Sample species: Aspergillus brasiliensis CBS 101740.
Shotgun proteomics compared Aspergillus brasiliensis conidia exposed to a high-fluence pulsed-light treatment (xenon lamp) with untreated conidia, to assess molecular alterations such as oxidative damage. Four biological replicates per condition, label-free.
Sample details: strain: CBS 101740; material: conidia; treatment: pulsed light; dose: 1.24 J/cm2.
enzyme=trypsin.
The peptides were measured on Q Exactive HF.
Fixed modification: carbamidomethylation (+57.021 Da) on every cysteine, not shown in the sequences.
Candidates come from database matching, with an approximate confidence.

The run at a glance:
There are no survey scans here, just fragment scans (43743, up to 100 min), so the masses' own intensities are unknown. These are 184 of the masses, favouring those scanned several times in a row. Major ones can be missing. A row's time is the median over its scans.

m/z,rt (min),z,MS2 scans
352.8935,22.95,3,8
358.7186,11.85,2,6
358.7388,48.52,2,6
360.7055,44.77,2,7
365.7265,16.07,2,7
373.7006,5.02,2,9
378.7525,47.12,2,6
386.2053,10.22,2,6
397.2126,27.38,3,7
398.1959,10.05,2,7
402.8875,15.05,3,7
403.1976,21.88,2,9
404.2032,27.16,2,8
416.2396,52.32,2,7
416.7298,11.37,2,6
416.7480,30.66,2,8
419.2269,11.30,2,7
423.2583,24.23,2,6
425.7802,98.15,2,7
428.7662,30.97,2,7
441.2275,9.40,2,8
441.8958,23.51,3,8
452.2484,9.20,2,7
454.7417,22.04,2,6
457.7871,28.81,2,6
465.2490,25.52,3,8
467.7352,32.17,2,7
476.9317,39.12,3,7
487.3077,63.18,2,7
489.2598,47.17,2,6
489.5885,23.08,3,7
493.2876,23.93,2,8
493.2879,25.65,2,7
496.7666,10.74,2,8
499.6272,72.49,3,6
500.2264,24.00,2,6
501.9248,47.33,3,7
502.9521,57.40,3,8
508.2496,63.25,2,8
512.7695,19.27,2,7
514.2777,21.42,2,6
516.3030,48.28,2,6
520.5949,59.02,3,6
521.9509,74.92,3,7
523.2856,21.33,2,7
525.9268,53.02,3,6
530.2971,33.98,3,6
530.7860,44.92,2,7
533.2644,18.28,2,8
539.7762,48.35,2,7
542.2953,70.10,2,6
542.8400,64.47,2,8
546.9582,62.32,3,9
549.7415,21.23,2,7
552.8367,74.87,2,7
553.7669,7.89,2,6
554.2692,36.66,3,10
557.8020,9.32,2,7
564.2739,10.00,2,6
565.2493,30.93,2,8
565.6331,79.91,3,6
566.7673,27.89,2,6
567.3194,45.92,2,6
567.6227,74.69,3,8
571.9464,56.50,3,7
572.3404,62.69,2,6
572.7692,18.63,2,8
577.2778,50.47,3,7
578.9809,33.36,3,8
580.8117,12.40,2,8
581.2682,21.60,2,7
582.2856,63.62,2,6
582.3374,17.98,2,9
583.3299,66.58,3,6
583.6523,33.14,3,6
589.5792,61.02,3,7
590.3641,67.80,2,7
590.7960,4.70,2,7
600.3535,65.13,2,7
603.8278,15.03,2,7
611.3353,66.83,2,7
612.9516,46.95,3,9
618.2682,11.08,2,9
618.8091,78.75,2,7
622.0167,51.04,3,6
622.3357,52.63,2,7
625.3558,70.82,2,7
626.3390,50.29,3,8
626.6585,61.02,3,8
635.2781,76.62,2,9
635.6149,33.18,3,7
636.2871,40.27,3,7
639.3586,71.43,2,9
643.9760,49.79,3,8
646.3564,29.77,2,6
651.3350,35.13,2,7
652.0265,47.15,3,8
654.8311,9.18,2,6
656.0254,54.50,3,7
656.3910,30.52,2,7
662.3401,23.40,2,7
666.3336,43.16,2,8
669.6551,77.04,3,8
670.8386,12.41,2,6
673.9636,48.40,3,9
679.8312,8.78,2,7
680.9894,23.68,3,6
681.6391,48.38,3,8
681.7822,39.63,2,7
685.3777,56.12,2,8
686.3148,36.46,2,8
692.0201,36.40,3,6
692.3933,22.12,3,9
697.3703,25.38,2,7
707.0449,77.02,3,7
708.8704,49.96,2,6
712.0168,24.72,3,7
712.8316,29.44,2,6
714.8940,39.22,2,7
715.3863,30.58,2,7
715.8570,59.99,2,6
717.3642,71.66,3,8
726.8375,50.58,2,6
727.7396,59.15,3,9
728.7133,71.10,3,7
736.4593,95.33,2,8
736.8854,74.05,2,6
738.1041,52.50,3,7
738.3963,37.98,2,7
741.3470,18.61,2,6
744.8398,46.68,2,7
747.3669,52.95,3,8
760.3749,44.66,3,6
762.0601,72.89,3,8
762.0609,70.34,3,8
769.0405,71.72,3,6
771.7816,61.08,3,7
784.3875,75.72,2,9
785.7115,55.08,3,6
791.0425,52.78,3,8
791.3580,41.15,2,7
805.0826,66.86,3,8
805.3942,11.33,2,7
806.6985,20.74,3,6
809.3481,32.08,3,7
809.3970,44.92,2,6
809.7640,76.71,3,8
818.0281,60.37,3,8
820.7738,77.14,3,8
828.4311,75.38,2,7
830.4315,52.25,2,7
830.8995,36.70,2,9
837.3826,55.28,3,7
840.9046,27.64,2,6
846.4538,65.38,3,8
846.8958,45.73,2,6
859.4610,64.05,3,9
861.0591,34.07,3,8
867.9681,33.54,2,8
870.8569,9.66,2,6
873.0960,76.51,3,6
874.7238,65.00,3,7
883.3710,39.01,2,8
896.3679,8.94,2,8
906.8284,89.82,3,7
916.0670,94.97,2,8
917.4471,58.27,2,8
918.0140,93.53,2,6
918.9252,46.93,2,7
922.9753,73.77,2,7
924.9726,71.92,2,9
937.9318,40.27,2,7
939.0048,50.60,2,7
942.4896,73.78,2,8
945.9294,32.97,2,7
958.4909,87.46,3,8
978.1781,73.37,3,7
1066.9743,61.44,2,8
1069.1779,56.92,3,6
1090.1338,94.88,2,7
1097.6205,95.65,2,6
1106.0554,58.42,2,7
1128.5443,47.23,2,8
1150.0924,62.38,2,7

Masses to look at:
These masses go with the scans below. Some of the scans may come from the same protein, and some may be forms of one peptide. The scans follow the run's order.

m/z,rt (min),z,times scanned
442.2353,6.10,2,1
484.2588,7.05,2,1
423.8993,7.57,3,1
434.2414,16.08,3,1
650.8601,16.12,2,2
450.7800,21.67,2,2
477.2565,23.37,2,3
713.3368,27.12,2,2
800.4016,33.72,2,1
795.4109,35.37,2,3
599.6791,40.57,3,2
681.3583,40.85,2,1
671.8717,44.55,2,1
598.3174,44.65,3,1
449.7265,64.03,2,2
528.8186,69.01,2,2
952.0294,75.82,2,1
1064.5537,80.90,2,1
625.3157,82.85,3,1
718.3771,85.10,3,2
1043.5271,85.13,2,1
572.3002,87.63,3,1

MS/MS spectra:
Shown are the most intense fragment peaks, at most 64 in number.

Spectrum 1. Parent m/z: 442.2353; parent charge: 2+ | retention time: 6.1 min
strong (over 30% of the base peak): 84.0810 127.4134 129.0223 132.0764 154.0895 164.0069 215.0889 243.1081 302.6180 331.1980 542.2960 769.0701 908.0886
Peak identities:
y3 +PSK 331.1980
y5 +PN 542.2960
b2 +NQ 243.1081
Imm-K-NH3 84.0810
Leading candidate: NQVPNPSK
ID confidence: fairly confident
Could also be: none in contention
Source protein: Glutathione S-transferase (ASPBRDRAFT_161948, A0A1L9U5W7)

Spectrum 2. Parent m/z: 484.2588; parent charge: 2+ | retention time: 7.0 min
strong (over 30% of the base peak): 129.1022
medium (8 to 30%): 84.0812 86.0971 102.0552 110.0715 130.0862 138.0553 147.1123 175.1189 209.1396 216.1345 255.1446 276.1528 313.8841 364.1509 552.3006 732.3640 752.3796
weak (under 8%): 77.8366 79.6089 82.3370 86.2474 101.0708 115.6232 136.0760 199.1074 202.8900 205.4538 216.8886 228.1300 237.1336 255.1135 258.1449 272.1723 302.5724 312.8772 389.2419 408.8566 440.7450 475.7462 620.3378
Peak identities:
y1 +K 147.1123
y2 +E 276.1528
y3 +L 389.2419
y4 +Y 552.3006
y6 +AE 752.3796
y7(2+) +K 440.7450
b2 +SK 216.1345
y1-H2O 129.1022
y1-NH3 130.0862
y2-H2O 258.1449
b2-NH3 199.1074
precursor-NH3(2+) 475.7462
AEY internal 364.1509
Imm-K-NH3 84.0812
Imm-L/I 86.0971
Imm-E 102.0552
Imm-Y 136.0760
Leading candidate: SKAEYLEK
ID confidence: confident
Could also be: none in contention
Source protein: Thioredoxin (ASPBRDRAFT_193834, A0A1L9UTU1)

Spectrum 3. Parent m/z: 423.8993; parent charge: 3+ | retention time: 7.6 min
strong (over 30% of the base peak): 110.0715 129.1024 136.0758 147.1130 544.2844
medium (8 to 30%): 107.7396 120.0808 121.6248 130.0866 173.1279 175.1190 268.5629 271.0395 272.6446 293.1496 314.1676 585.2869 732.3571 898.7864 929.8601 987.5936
Peak identities: -
Leading candidate: not identified

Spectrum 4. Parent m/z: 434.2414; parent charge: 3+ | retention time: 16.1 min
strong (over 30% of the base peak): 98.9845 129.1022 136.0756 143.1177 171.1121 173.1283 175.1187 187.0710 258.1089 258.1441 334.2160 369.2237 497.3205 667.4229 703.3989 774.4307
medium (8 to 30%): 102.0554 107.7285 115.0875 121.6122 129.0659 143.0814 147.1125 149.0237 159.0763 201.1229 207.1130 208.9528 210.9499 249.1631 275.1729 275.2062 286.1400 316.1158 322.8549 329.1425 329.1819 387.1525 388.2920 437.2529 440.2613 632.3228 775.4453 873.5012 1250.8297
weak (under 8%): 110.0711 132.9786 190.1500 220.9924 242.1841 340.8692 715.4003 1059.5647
Peak identities:
y1 +K 147.1125
y2 +K 275.2062
y3 +I 388.2920
y6 +GEE 703.3989
y7 +A 774.4307
y8 +V 873.5012
y8(2+) 437.2529
y10 +GE 1059.5647
b2 +VA 171.1121
y1-H2O 129.1022
a2 143.1177
AGE internal 258.1089
GEV internal 286.1400
AAGE internal 329.1425
AGEE internal 387.1525
Imm-E 102.0554
Leading candidate: VAAGEVAGEEIKK
ID confidence: confident
Could also be: none in contention
Source protein: Cytochrome b-c1 complex subunit 2, mitochondrial (ASPBRDRAFT_56991, A0A1L9UC73)
Looks chimeric with: SIGIKPPR, 2+, precursor 434.27. Ions: y1 175.1187, b2 201.1229, b3 258.1441, y3 369.2237, y4 497.3205, y6 667.4229

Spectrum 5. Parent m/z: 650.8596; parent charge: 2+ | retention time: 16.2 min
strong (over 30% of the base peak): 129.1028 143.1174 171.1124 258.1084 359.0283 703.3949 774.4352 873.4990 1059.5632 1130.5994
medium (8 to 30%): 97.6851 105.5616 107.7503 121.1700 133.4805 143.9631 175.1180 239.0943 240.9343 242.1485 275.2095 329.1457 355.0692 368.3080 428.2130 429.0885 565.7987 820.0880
Same neutral mass as scan 4, at another charge and at about the same time. Recurring here: scan 4's b2, y2, y6, y7, y8 and y10.
Peak identities:
y2 +KK 275.2095
y6 703.3949
y7 +A 774.4352
y8 +V 873.4990
y10 +GE 1059.5632
y11 +A 1130.5994
y11(2+) 565.7987
b2 +VA 171.1124
b3 +A 242.1485
b5 +GE 428.2130
y1-H2O 129.1028
a2 143.1174
AGE internal 258.1084
AAGE internal 329.1457
Leading candidate: VAAGEVAGEEIKK
ID confidence: confident
Could also be: none in contention
Source protein: Cytochrome b-c1 complex subunit 2, mitochondrial (ASPBRDRAFT_56991, A0A1L9UC73)

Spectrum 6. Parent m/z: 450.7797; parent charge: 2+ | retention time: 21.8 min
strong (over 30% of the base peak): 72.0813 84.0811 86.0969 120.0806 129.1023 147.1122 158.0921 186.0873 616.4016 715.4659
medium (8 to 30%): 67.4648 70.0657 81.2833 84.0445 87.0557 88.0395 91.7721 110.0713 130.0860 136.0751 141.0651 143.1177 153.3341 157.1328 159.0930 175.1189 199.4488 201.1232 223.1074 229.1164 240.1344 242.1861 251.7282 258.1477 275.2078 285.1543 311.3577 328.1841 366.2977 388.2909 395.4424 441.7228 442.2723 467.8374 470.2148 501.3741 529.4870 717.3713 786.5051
Peak identities:
y1 +K 147.1122
y2 +K 275.2078
y3 +L 388.2909
y4 +L 501.3741
y5 +D 616.4016
y6 +V 715.4659
y7 +A 786.5051
b2 +NA 186.0873
b3 +V 285.1543
y1-H2O 129.1023
y1-NH3 130.0860
a1 87.0557
a2 158.0921
DL-CO internal 201.1232
DL internal 229.1164
LK internal 242.1861
VDL internal 328.1841
Imm-V 72.0813
Imm-K-NH3 84.0811
Imm-L/I 86.0969
Imm-D 88.0395
Leading candidate: NAVDLLKK
ID confidence: confident
Could also be: none in contention
Source protein: Cytochrome b-c1 complex subunit 2, mitochondrial (ASPBRDRAFT_56991, A0A1L9UC73)

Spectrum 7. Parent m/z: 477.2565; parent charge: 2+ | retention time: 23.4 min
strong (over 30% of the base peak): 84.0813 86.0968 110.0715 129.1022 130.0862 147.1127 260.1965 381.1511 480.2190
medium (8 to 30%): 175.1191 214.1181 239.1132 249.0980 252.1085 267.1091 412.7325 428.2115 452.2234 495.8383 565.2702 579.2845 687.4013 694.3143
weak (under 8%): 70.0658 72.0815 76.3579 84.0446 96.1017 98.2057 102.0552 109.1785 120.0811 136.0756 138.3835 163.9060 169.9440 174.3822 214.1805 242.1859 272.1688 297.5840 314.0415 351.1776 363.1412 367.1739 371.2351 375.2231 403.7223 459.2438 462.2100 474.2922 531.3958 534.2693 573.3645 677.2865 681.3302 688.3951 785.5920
Peak identities:
y1 +K 147.1127
y2 +I 260.1965
y3 +D 375.2231
y4 +V 474.2922
y5 +V 573.3645
y6 +N 687.4013
y7(2+) +H 412.7325
b2 +[Acetyl]-SH 267.1091
b3 +N 381.1511
b4 +V 480.2190
b5 +V 579.2845
b6 +D 694.3143
y1-H2O 129.1022
y1-NH3 130.0862
y2-H2O 242.1859
b2-H2O 249.0980
b3-H2O 363.1412
b4-H2O 462.2100
b6-NH3 677.2865
a1 102.0552
a2 239.1132
a4 452.2234
NV internal 214.1181
HN internal 252.1085
HNV internal 351.1776
NVVD internal 428.2115
Imm-V 72.0815
Imm-K-NH3 84.0813
Imm-L/I 86.0968
Imm-H 110.0715
Leading candidate: [Acetyl]-SHNVVDIK
ID confidence: confident
Could also be: none in contention
Source protein: Thioredoxin (ASPBRDRAFT_193834, A0A1L9UTU1)

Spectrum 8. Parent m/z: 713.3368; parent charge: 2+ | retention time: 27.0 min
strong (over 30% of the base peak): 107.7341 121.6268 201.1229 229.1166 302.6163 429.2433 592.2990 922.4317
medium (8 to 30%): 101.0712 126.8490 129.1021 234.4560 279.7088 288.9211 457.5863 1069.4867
Peak identities:
y4 429.2433
y5 +Y 592.2990
y8 +SNE 922.4317
y9 +F 1069.4867
b2 +VE 229.1166
y1-H2O 129.1021
a2 201.1229
Imm-Q 101.0712
Leading candidate: VEQFSNEYPNAK
ID confidence: fairly confident
Could also be: none in contention
Source protein: Thioredoxin (ASPBRDRAFT_193834, A0A1L9UTU1)

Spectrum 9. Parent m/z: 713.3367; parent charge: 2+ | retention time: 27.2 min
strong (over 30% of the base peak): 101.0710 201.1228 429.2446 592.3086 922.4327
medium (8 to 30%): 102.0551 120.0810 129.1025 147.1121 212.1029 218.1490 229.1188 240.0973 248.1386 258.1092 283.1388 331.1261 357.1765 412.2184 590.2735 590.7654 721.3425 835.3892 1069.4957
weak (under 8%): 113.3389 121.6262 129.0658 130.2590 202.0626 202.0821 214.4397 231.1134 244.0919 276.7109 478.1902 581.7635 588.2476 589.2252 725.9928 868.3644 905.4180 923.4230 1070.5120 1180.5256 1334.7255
Same precursor as scan 8 and at about the same time. Recurring here: scan 8's b2, y4, y5, y8 and y9.
Peak identities:
y1 +K 147.1121
y2 +A 218.1490
y4 +PN 429.2446
y5 +Y 592.3086
y6 +E 721.3425
y7 +N 835.3892
y8 +S 922.4327
y9 +F 1069.4957
b2 +VE 229.1188
b3 +Q 357.1765
y1-H2O 129.1025
y4-NH3 412.2184
y10-NH3 1180.5256
y10-H2O(2+) 590.2735
y10-NH3(2+) 590.7654
a2 201.1228
SN internal 202.0821
PN internal 212.1029
EQ-H2O internal 240.0973
NE internal 244.0919
EQ internal 258.1092
PNA internal 283.1388
SNE internal 331.1261
FSNE internal 478.1902
Imm-Q 101.0710
Imm-E 102.0551
Imm-F 120.0810
Leading candidate: VEQFSNEYPNAK
ID confidence: confident
Could also be: none in contention
Source protein: Thioredoxin (ASPBRDRAFT_193834, A0A1L9UTU1)

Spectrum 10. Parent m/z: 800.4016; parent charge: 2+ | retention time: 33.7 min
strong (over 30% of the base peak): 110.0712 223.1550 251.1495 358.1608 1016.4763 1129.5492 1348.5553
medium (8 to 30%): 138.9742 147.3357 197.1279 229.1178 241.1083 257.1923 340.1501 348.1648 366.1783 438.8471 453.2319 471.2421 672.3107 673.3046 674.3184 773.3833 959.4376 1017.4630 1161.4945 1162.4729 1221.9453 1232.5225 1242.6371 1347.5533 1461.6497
Peak identities:
y6 674.3184
y7 +V 773.3833
y9 +GE 959.4376
y10 +G 1016.4763
y11 +L 1129.5492
y12 +L 1242.6371
b2 +EV 229.1178
b3 +E 358.1608
b4 +L 471.2421
b3-H2O 340.1501
b4-H2O 453.2319
Imm-H 110.0712
Leading candidate: EVELLGGEVSSTHSR
ID confidence: confident
Could also be: none in contention
Source protein: Cytochrome b-c1 complex subunit 2, mitochondrial (ASPBRDRAFT_56991, A0A1L9UC73)

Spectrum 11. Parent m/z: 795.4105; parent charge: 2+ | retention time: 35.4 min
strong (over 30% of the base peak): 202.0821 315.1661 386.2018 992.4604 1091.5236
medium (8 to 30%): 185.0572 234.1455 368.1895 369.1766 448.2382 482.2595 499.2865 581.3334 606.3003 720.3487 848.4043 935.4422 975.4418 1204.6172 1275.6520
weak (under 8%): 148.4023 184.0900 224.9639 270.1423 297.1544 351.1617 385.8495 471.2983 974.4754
Peak identities:
y2 +SK 234.1455
y4 +DV 448.2382
y6 +SA 606.3003
y7 +N 720.3487
y9 +GA 848.4043
y10 +S 935.4422
y11 +G 992.4604
y12 +V 1091.5236
y13 +L 1204.6172
y14 +A 1275.6520
b2 +SN 202.0821
b3 +I 315.1661
b4 +A 386.2018
b5 +L 499.2865
y11-NH3 975.4418
b2-NH3 185.0572
b3-H2O 297.1544
b4-H2O 368.1895
b4-NH3 369.1766
b5-NH3 482.2595
b6-NH3 581.3334
Leading candidate: SNIALVGSGANSADVSK
ID confidence: confident
Could also be: none in contention
Source protein: Cytochrome b-c1 complex subunit 2, mitochondrial (ASPBRDRAFT_56991, A0A1L9UC73)

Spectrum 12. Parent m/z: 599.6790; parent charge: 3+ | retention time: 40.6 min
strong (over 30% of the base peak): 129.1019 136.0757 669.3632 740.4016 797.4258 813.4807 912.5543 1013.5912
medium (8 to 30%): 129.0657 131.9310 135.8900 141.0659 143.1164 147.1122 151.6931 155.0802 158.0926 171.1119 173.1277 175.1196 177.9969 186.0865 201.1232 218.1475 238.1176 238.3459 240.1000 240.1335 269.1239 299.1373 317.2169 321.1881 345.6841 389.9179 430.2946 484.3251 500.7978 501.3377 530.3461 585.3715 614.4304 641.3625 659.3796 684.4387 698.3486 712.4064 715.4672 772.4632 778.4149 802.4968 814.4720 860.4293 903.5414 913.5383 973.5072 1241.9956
Peak identities:
y1 +K 147.1122
y2 +A 218.1475
y3 +V 317.2169
y4 +L 430.2946
y5 +A 501.3377
y7 +TL 715.4672
y8 +S 802.4968
y9 +T 903.5414
y10(2+) +P 500.7978
b2 +VA 171.1119
b6 669.3632
b7 +A 740.4016
b8 +G 797.4258
y1-H2O 129.1019
y2-NH3 201.1232
a2 143.1164
a7 712.4064
Leading candidate: VANREVAGPTSTLALVAK
ID confidence: confident
Could also be: none in contention
Source protein: Cytochrome b-c1 complex subunit 2, mitochondrial (ASPBRDRAFT_56991, A0A1L9UC73)

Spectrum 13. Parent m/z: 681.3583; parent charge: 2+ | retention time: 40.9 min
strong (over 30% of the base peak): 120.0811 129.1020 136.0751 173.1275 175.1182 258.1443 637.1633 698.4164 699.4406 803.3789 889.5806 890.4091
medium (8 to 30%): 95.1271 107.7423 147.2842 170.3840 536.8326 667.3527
Peak identities: -
Leading candidate: no reliable match

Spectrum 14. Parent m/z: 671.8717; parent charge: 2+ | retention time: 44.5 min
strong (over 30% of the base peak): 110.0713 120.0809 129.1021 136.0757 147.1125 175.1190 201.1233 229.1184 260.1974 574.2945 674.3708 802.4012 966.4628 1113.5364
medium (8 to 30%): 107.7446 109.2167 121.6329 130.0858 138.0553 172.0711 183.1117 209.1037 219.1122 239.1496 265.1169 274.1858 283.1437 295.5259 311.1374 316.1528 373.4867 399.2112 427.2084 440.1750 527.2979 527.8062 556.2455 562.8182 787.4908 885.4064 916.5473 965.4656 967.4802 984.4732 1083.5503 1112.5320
Peak identities:
y1 +K 147.1125
y2 +L 260.1974
y7 787.4908
y8 +E 916.5473
y9(2+) +H 527.2979
y10(2+) +A 562.8182
b2 +FA 219.1122
b4 +AH 427.2084
b5 +E 556.2455
b8 +LSE 885.4064
b9 +V 984.4732
b10 +V 1083.5503
y1-H2O 129.1021
y1-NH3 130.0858
b9-H2O 966.4628
a4 399.2112
LS-H2O internal 183.1117
LS internal 201.1233
AH internal 209.1037
Imm-H 110.0713
Imm-F 120.0809
Leading candidate: FAAHELSEVVLK
ID confidence: confident
Could also be: none in contention
Source protein: Cytochrome b-c1 complex subunit 2, mitochondrial (ASPBRDRAFT_56991, A0A1L9UC73)
Looks chimeric with: EVFYEVNGEVR, 2+, precursor 670.83. Ions: y1 175.1190, b2 229.1184, y2 274.1858, y5 574.2945, y7 802.4012, y8 965.4656, y9 1112.5320

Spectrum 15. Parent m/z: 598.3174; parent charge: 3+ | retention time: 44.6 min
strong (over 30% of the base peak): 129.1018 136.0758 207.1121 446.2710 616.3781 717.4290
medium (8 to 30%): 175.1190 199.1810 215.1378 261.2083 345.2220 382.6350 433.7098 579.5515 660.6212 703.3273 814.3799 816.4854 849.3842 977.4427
Peak identities:
y1 +R 175.1190
y3 +LG 345.2220
y4 +T 446.2710
y6 +GI 616.3781
y7 +T 717.4290
y8 +V 816.4854
b8 849.3842
b9 +Q 977.4427
b6-H2O 703.3273
a2 207.1121
IT internal 215.1378
Imm-Y 136.0758
Leading candidate: YASVHYGAQVTGITLGR
ID confidence: fairly confident
Could also be: none in contention
Source protein: sphingolipid C(9)-methyltransferase (ASPBRDRAFT_34826, A0A1L9U4Z8)

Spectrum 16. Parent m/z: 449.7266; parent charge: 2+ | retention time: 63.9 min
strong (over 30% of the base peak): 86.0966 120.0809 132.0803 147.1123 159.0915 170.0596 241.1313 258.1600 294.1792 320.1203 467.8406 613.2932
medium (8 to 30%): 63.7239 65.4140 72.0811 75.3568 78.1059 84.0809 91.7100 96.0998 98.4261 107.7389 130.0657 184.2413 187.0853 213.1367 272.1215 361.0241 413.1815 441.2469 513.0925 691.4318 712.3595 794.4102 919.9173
Peak identities:
y1 +K 147.1123
y2 +F 294.1792
y3 +F 441.2469
y5 +GD 613.2932
y6 +V 712.3595
a2 258.1600
VGD internal 272.1215
GDF internal 320.1203
Imm-V 72.0811
Imm-K-NH3 84.0809
Imm-F 120.0809
Imm-W 159.0915
Leading candidate: WVGDFFK
ID confidence: confident
Could also be: none in contention
Source protein: Cytochrome b-c1 complex subunit 2, mitochondrial (ASPBRDRAFT_56991, A0A1L9UC73)

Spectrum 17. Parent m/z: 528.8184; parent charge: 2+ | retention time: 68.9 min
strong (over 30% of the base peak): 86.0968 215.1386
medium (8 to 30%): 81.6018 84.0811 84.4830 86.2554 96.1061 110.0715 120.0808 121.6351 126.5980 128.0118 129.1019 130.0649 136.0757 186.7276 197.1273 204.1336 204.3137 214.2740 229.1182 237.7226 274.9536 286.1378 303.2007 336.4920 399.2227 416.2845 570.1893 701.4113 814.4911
Peak identities:
y2 +GK 204.1336
y3 +V 303.2007
y4 +L 416.2845
y7 +DGL 701.4113
y8 +L 814.4911
y1-H2O 129.1019
a2 215.1386
LD internal 229.1182
LDG internal 286.1378
ILDG internal 399.2227
Imm-K-NH3 84.0811
Imm-L/I 86.0968
Leading candidate: EILDGLLVGK
ID confidence: confident
Could also be: none in contention
Source protein: Cytochrome b5 heme-binding domain-containing protein (ASPBRDRAFT_37052, A0A1L9V1I7)

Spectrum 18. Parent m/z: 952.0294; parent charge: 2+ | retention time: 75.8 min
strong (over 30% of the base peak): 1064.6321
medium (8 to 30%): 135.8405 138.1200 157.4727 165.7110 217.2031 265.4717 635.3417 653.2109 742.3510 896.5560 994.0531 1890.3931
Peak identities:
y9 896.5560
y11 +PA 1064.6321
Leading candidate: FNGSFVSVPAPQLGAVAIK with an M+1 precursor
ID confidence: tentative
Could also be: none in contention
Source protein: acetyl-CoA C-acetyltransferase (ASPBRDRAFT_33550, A0A1L9U9E8), if the peptide is right

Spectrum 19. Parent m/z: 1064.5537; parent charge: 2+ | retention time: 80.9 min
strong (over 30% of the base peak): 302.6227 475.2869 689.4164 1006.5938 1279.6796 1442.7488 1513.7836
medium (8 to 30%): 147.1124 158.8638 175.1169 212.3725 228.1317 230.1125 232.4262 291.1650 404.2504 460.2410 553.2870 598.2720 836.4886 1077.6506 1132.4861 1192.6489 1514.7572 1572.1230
Peak identities:
y1 +K 147.1124
y3 +SG 291.1650
y4 +L 404.2504
y5 +A 475.2869
y7 +TI 689.4164
y8 +F 836.4886
y10 +GL 1006.5938
y12 +DA 1192.6489
y13 +S 1279.6796
y14 +Y 1442.7488
y15 +A 1513.7836
NL internal 228.1317
TQ internal 230.1125
Leading candidate: ASTQNLAYSDAGLFTIALSGK
ID confidence: confident
Could also be: none in contention
Source protein: Cytochrome b-c1 complex subunit 2, mitochondrial (ASPBRDRAFT_56991, A0A1L9UC73)

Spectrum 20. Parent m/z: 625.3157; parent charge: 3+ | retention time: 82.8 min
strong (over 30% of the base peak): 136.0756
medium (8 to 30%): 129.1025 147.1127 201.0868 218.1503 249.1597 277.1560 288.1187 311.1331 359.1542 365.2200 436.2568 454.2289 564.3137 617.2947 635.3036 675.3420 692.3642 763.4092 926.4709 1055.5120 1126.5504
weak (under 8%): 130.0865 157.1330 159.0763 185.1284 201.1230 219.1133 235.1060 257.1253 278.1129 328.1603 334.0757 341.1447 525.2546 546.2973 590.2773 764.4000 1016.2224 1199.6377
Peak identities:
y1 +K 147.1127
y2 +A 218.1503
y3 +F 365.2200
y4 +A 436.2568
y5 +Q 564.3137
y6 +Q 692.3642
y7 +A 763.4092
y8 +Y 926.4709
y9 +E 1055.5120
y10 +A 1126.5504
b2 +YL 277.1560
b6 635.3036
y1-H2O 129.1025
y1-NH3 130.0865
y2-NH3 201.1230
y6-NH3 675.3420
b6-H2O 617.2947
a2 249.1597
AL-CO internal 157.1330
SA internal 159.0763
AL internal 185.1284
AE internal 201.0868
AF internal 219.1133
YA internal 235.1060
QQ internal 257.1253
SAE internal 288.1187
AQQ internal 328.1603
SAEA internal 359.1542
Imm-Y 136.0756
Leading candidate: YLSAEALAEYAQQAFAK
ID confidence: confident
Could also be: none in contention
Source protein: Cytochrome b-c1 complex subunit 2, mitochondrial (ASPBRDRAFT_56991, A0A1L9UC73)

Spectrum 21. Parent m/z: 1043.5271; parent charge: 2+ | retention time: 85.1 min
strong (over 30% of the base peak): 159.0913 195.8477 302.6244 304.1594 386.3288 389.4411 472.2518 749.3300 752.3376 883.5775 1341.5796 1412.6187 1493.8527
Peak identities:
y2 +ER 304.1594
y7 749.3300
y12 1341.5796
y13 +A 1412.6187
Imm-W 159.0913
Leading candidate: LLWFLAFQTSEASTADER with an M+1 precursor
ID confidence: tentative
Could also be: none in contention
Source protein: Threonine synthase (ASPBRDRAFT_43453, A0A1L9UKJ6), if the peptide is right

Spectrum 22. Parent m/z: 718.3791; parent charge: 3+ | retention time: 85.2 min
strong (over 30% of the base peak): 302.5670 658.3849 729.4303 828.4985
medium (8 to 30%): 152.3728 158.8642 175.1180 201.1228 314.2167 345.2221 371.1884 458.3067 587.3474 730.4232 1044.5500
Peak identities:
y1 +R 175.1180
y3 +GI 345.2221
y4 +L 458.3067
y5 +E 587.3474
y6 +A 658.3849
LS internal 201.1228
EVAA internal 371.1884
Leading candidate: FYKIDVDDLSEVAAELGIR
ID confidence: fairly confident
Could also be: none in contention
Source protein: Thioredoxin (ASPBRDRAFT_193834, A0A1L9UTU1)

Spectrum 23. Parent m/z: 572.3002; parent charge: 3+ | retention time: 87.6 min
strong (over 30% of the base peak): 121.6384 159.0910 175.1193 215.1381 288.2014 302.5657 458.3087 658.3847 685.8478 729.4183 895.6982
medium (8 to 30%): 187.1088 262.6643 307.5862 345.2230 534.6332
Relative to scan 22, the neutral mass is about 438.24 Da lighter. Recurring here: that scan's y1, y3, y4 and y6.
Peak identities:
y1 +R 175.1193
y2 +I 288.2014
y3 +G 345.2230
y4 +L 458.3087
y6 +AE 658.3847
y7 +A 729.4183
y13-NH3(2+) 685.8478
Leading candidate: IDVDDLSEVAAELGIR
ID confidence: fairly confident
Could also be: none in contention
Source protein: Thioredoxin (ASPBRDRAFT_193834, A0A1L9UTU1)

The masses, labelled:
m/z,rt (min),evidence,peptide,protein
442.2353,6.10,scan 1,NQVPNPSK,Glutathione S-transferase (A0A1L9U5W7)
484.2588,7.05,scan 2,SKAEYLEK,Thioredoxin (A0A1L9UTU1)
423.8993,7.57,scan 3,no label,-
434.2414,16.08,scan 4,VAAGEVAGEEIKK,"Cytochrome b-c1 complex subunit 2, mitochondrial (A0A1L9UC73)"
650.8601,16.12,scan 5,VAAGEVAGEEIKK,"Cytochrome b-c1 complex subunit 2, mitochondrial (A0A1L9UC73)"
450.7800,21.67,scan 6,NAVDLLKK,"Cytochrome b-c1 complex subunit 2, mitochondrial (A0A1L9UC73)"
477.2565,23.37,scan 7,[Acetyl]-SHNVVDIK,Thioredoxin (A0A1L9UTU1)
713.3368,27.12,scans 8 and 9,VEQFSNEYPNAK,Thioredoxin (A0A1L9UTU1)
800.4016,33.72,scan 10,EVELLGGEVSSTHSR,"Cytochrome b-c1 complex subunit 2, mitochondrial (A0A1L9UC73)"
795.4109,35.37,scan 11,SNIALVGSGANSADVSK,"Cytochrome b-c1 complex subunit 2, mitochondrial (A0A1L9UC73)"
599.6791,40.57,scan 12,VANREVAGPTSTLALVAK,"Cytochrome b-c1 complex subunit 2, mitochondrial (A0A1L9UC73)"
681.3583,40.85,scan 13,no label,-
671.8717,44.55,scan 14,FAAHELSEVVLK,"Cytochrome b-c1 complex subunit 2, mitochondrial (A0A1L9UC73)"
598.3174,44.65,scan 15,YASVHYGAQVTGITLGR,sphingolipid C(9)-methyltransferase (A0A1L9U4Z8)
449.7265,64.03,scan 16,WVGDFFK,"Cytochrome b-c1 complex subunit 2, mitochondrial (A0A1L9UC73)"
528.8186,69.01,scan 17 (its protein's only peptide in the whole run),EILDGLLVGK,Cytochrome b5 heme-binding domain-containing protein (A0A1L9V1I7) (rests on one peptide)
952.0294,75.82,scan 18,FNGSFVSVPAPQLGAVAIK with an M+1 precursor (uncertain),"acetyl-CoA C-acetyltransferase (A0A1L9U9E8), if the peptide is right"
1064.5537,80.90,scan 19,ASTQNLAYSDAGLFTIALSGK,"Cytochrome b-c1 complex subunit 2, mitochondrial (A0A1L9UC73)"
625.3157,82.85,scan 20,YLSAEALAEYAQQAFAK,"Cytochrome b-c1 complex subunit 2, mitochondrial (A0A1L9UC73)"
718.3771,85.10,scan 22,FYKIDVDDLSEVAAELGIR,Thioredoxin (A0A1L9UTU1)
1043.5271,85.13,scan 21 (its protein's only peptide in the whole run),LLWFLAFQTSEASTADER with an M+1 precursor (uncertain),"Threonine synthase (A0A1L9UKJ6), if the peptide is right (rests on one peptide)"
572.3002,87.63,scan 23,IDVDDLSEVAAELGIR,Thioredoxin (A0A1L9UTU1)

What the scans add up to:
- Scans 2, 7, 8, 9, 22 and 23: 5 peptides of Thioredoxin (ASPBRDRAFT_193834, A0A1L9UTU1). These scans cover residues 2-17 and 44-74 of its 108 residues.
- Scans 4, 5, 6, 10, 11, 12, 14, 16, 19 and 20: 9 peptides of Cytochrome b-c1 complex subunit 2, mitochondrial (ASPBRDRAFT_56991, A0A1L9UC73). These scans cover residues 51-68, 102-116, 146-157, 202-242, 325-345 and 355-375 of its 459 residues.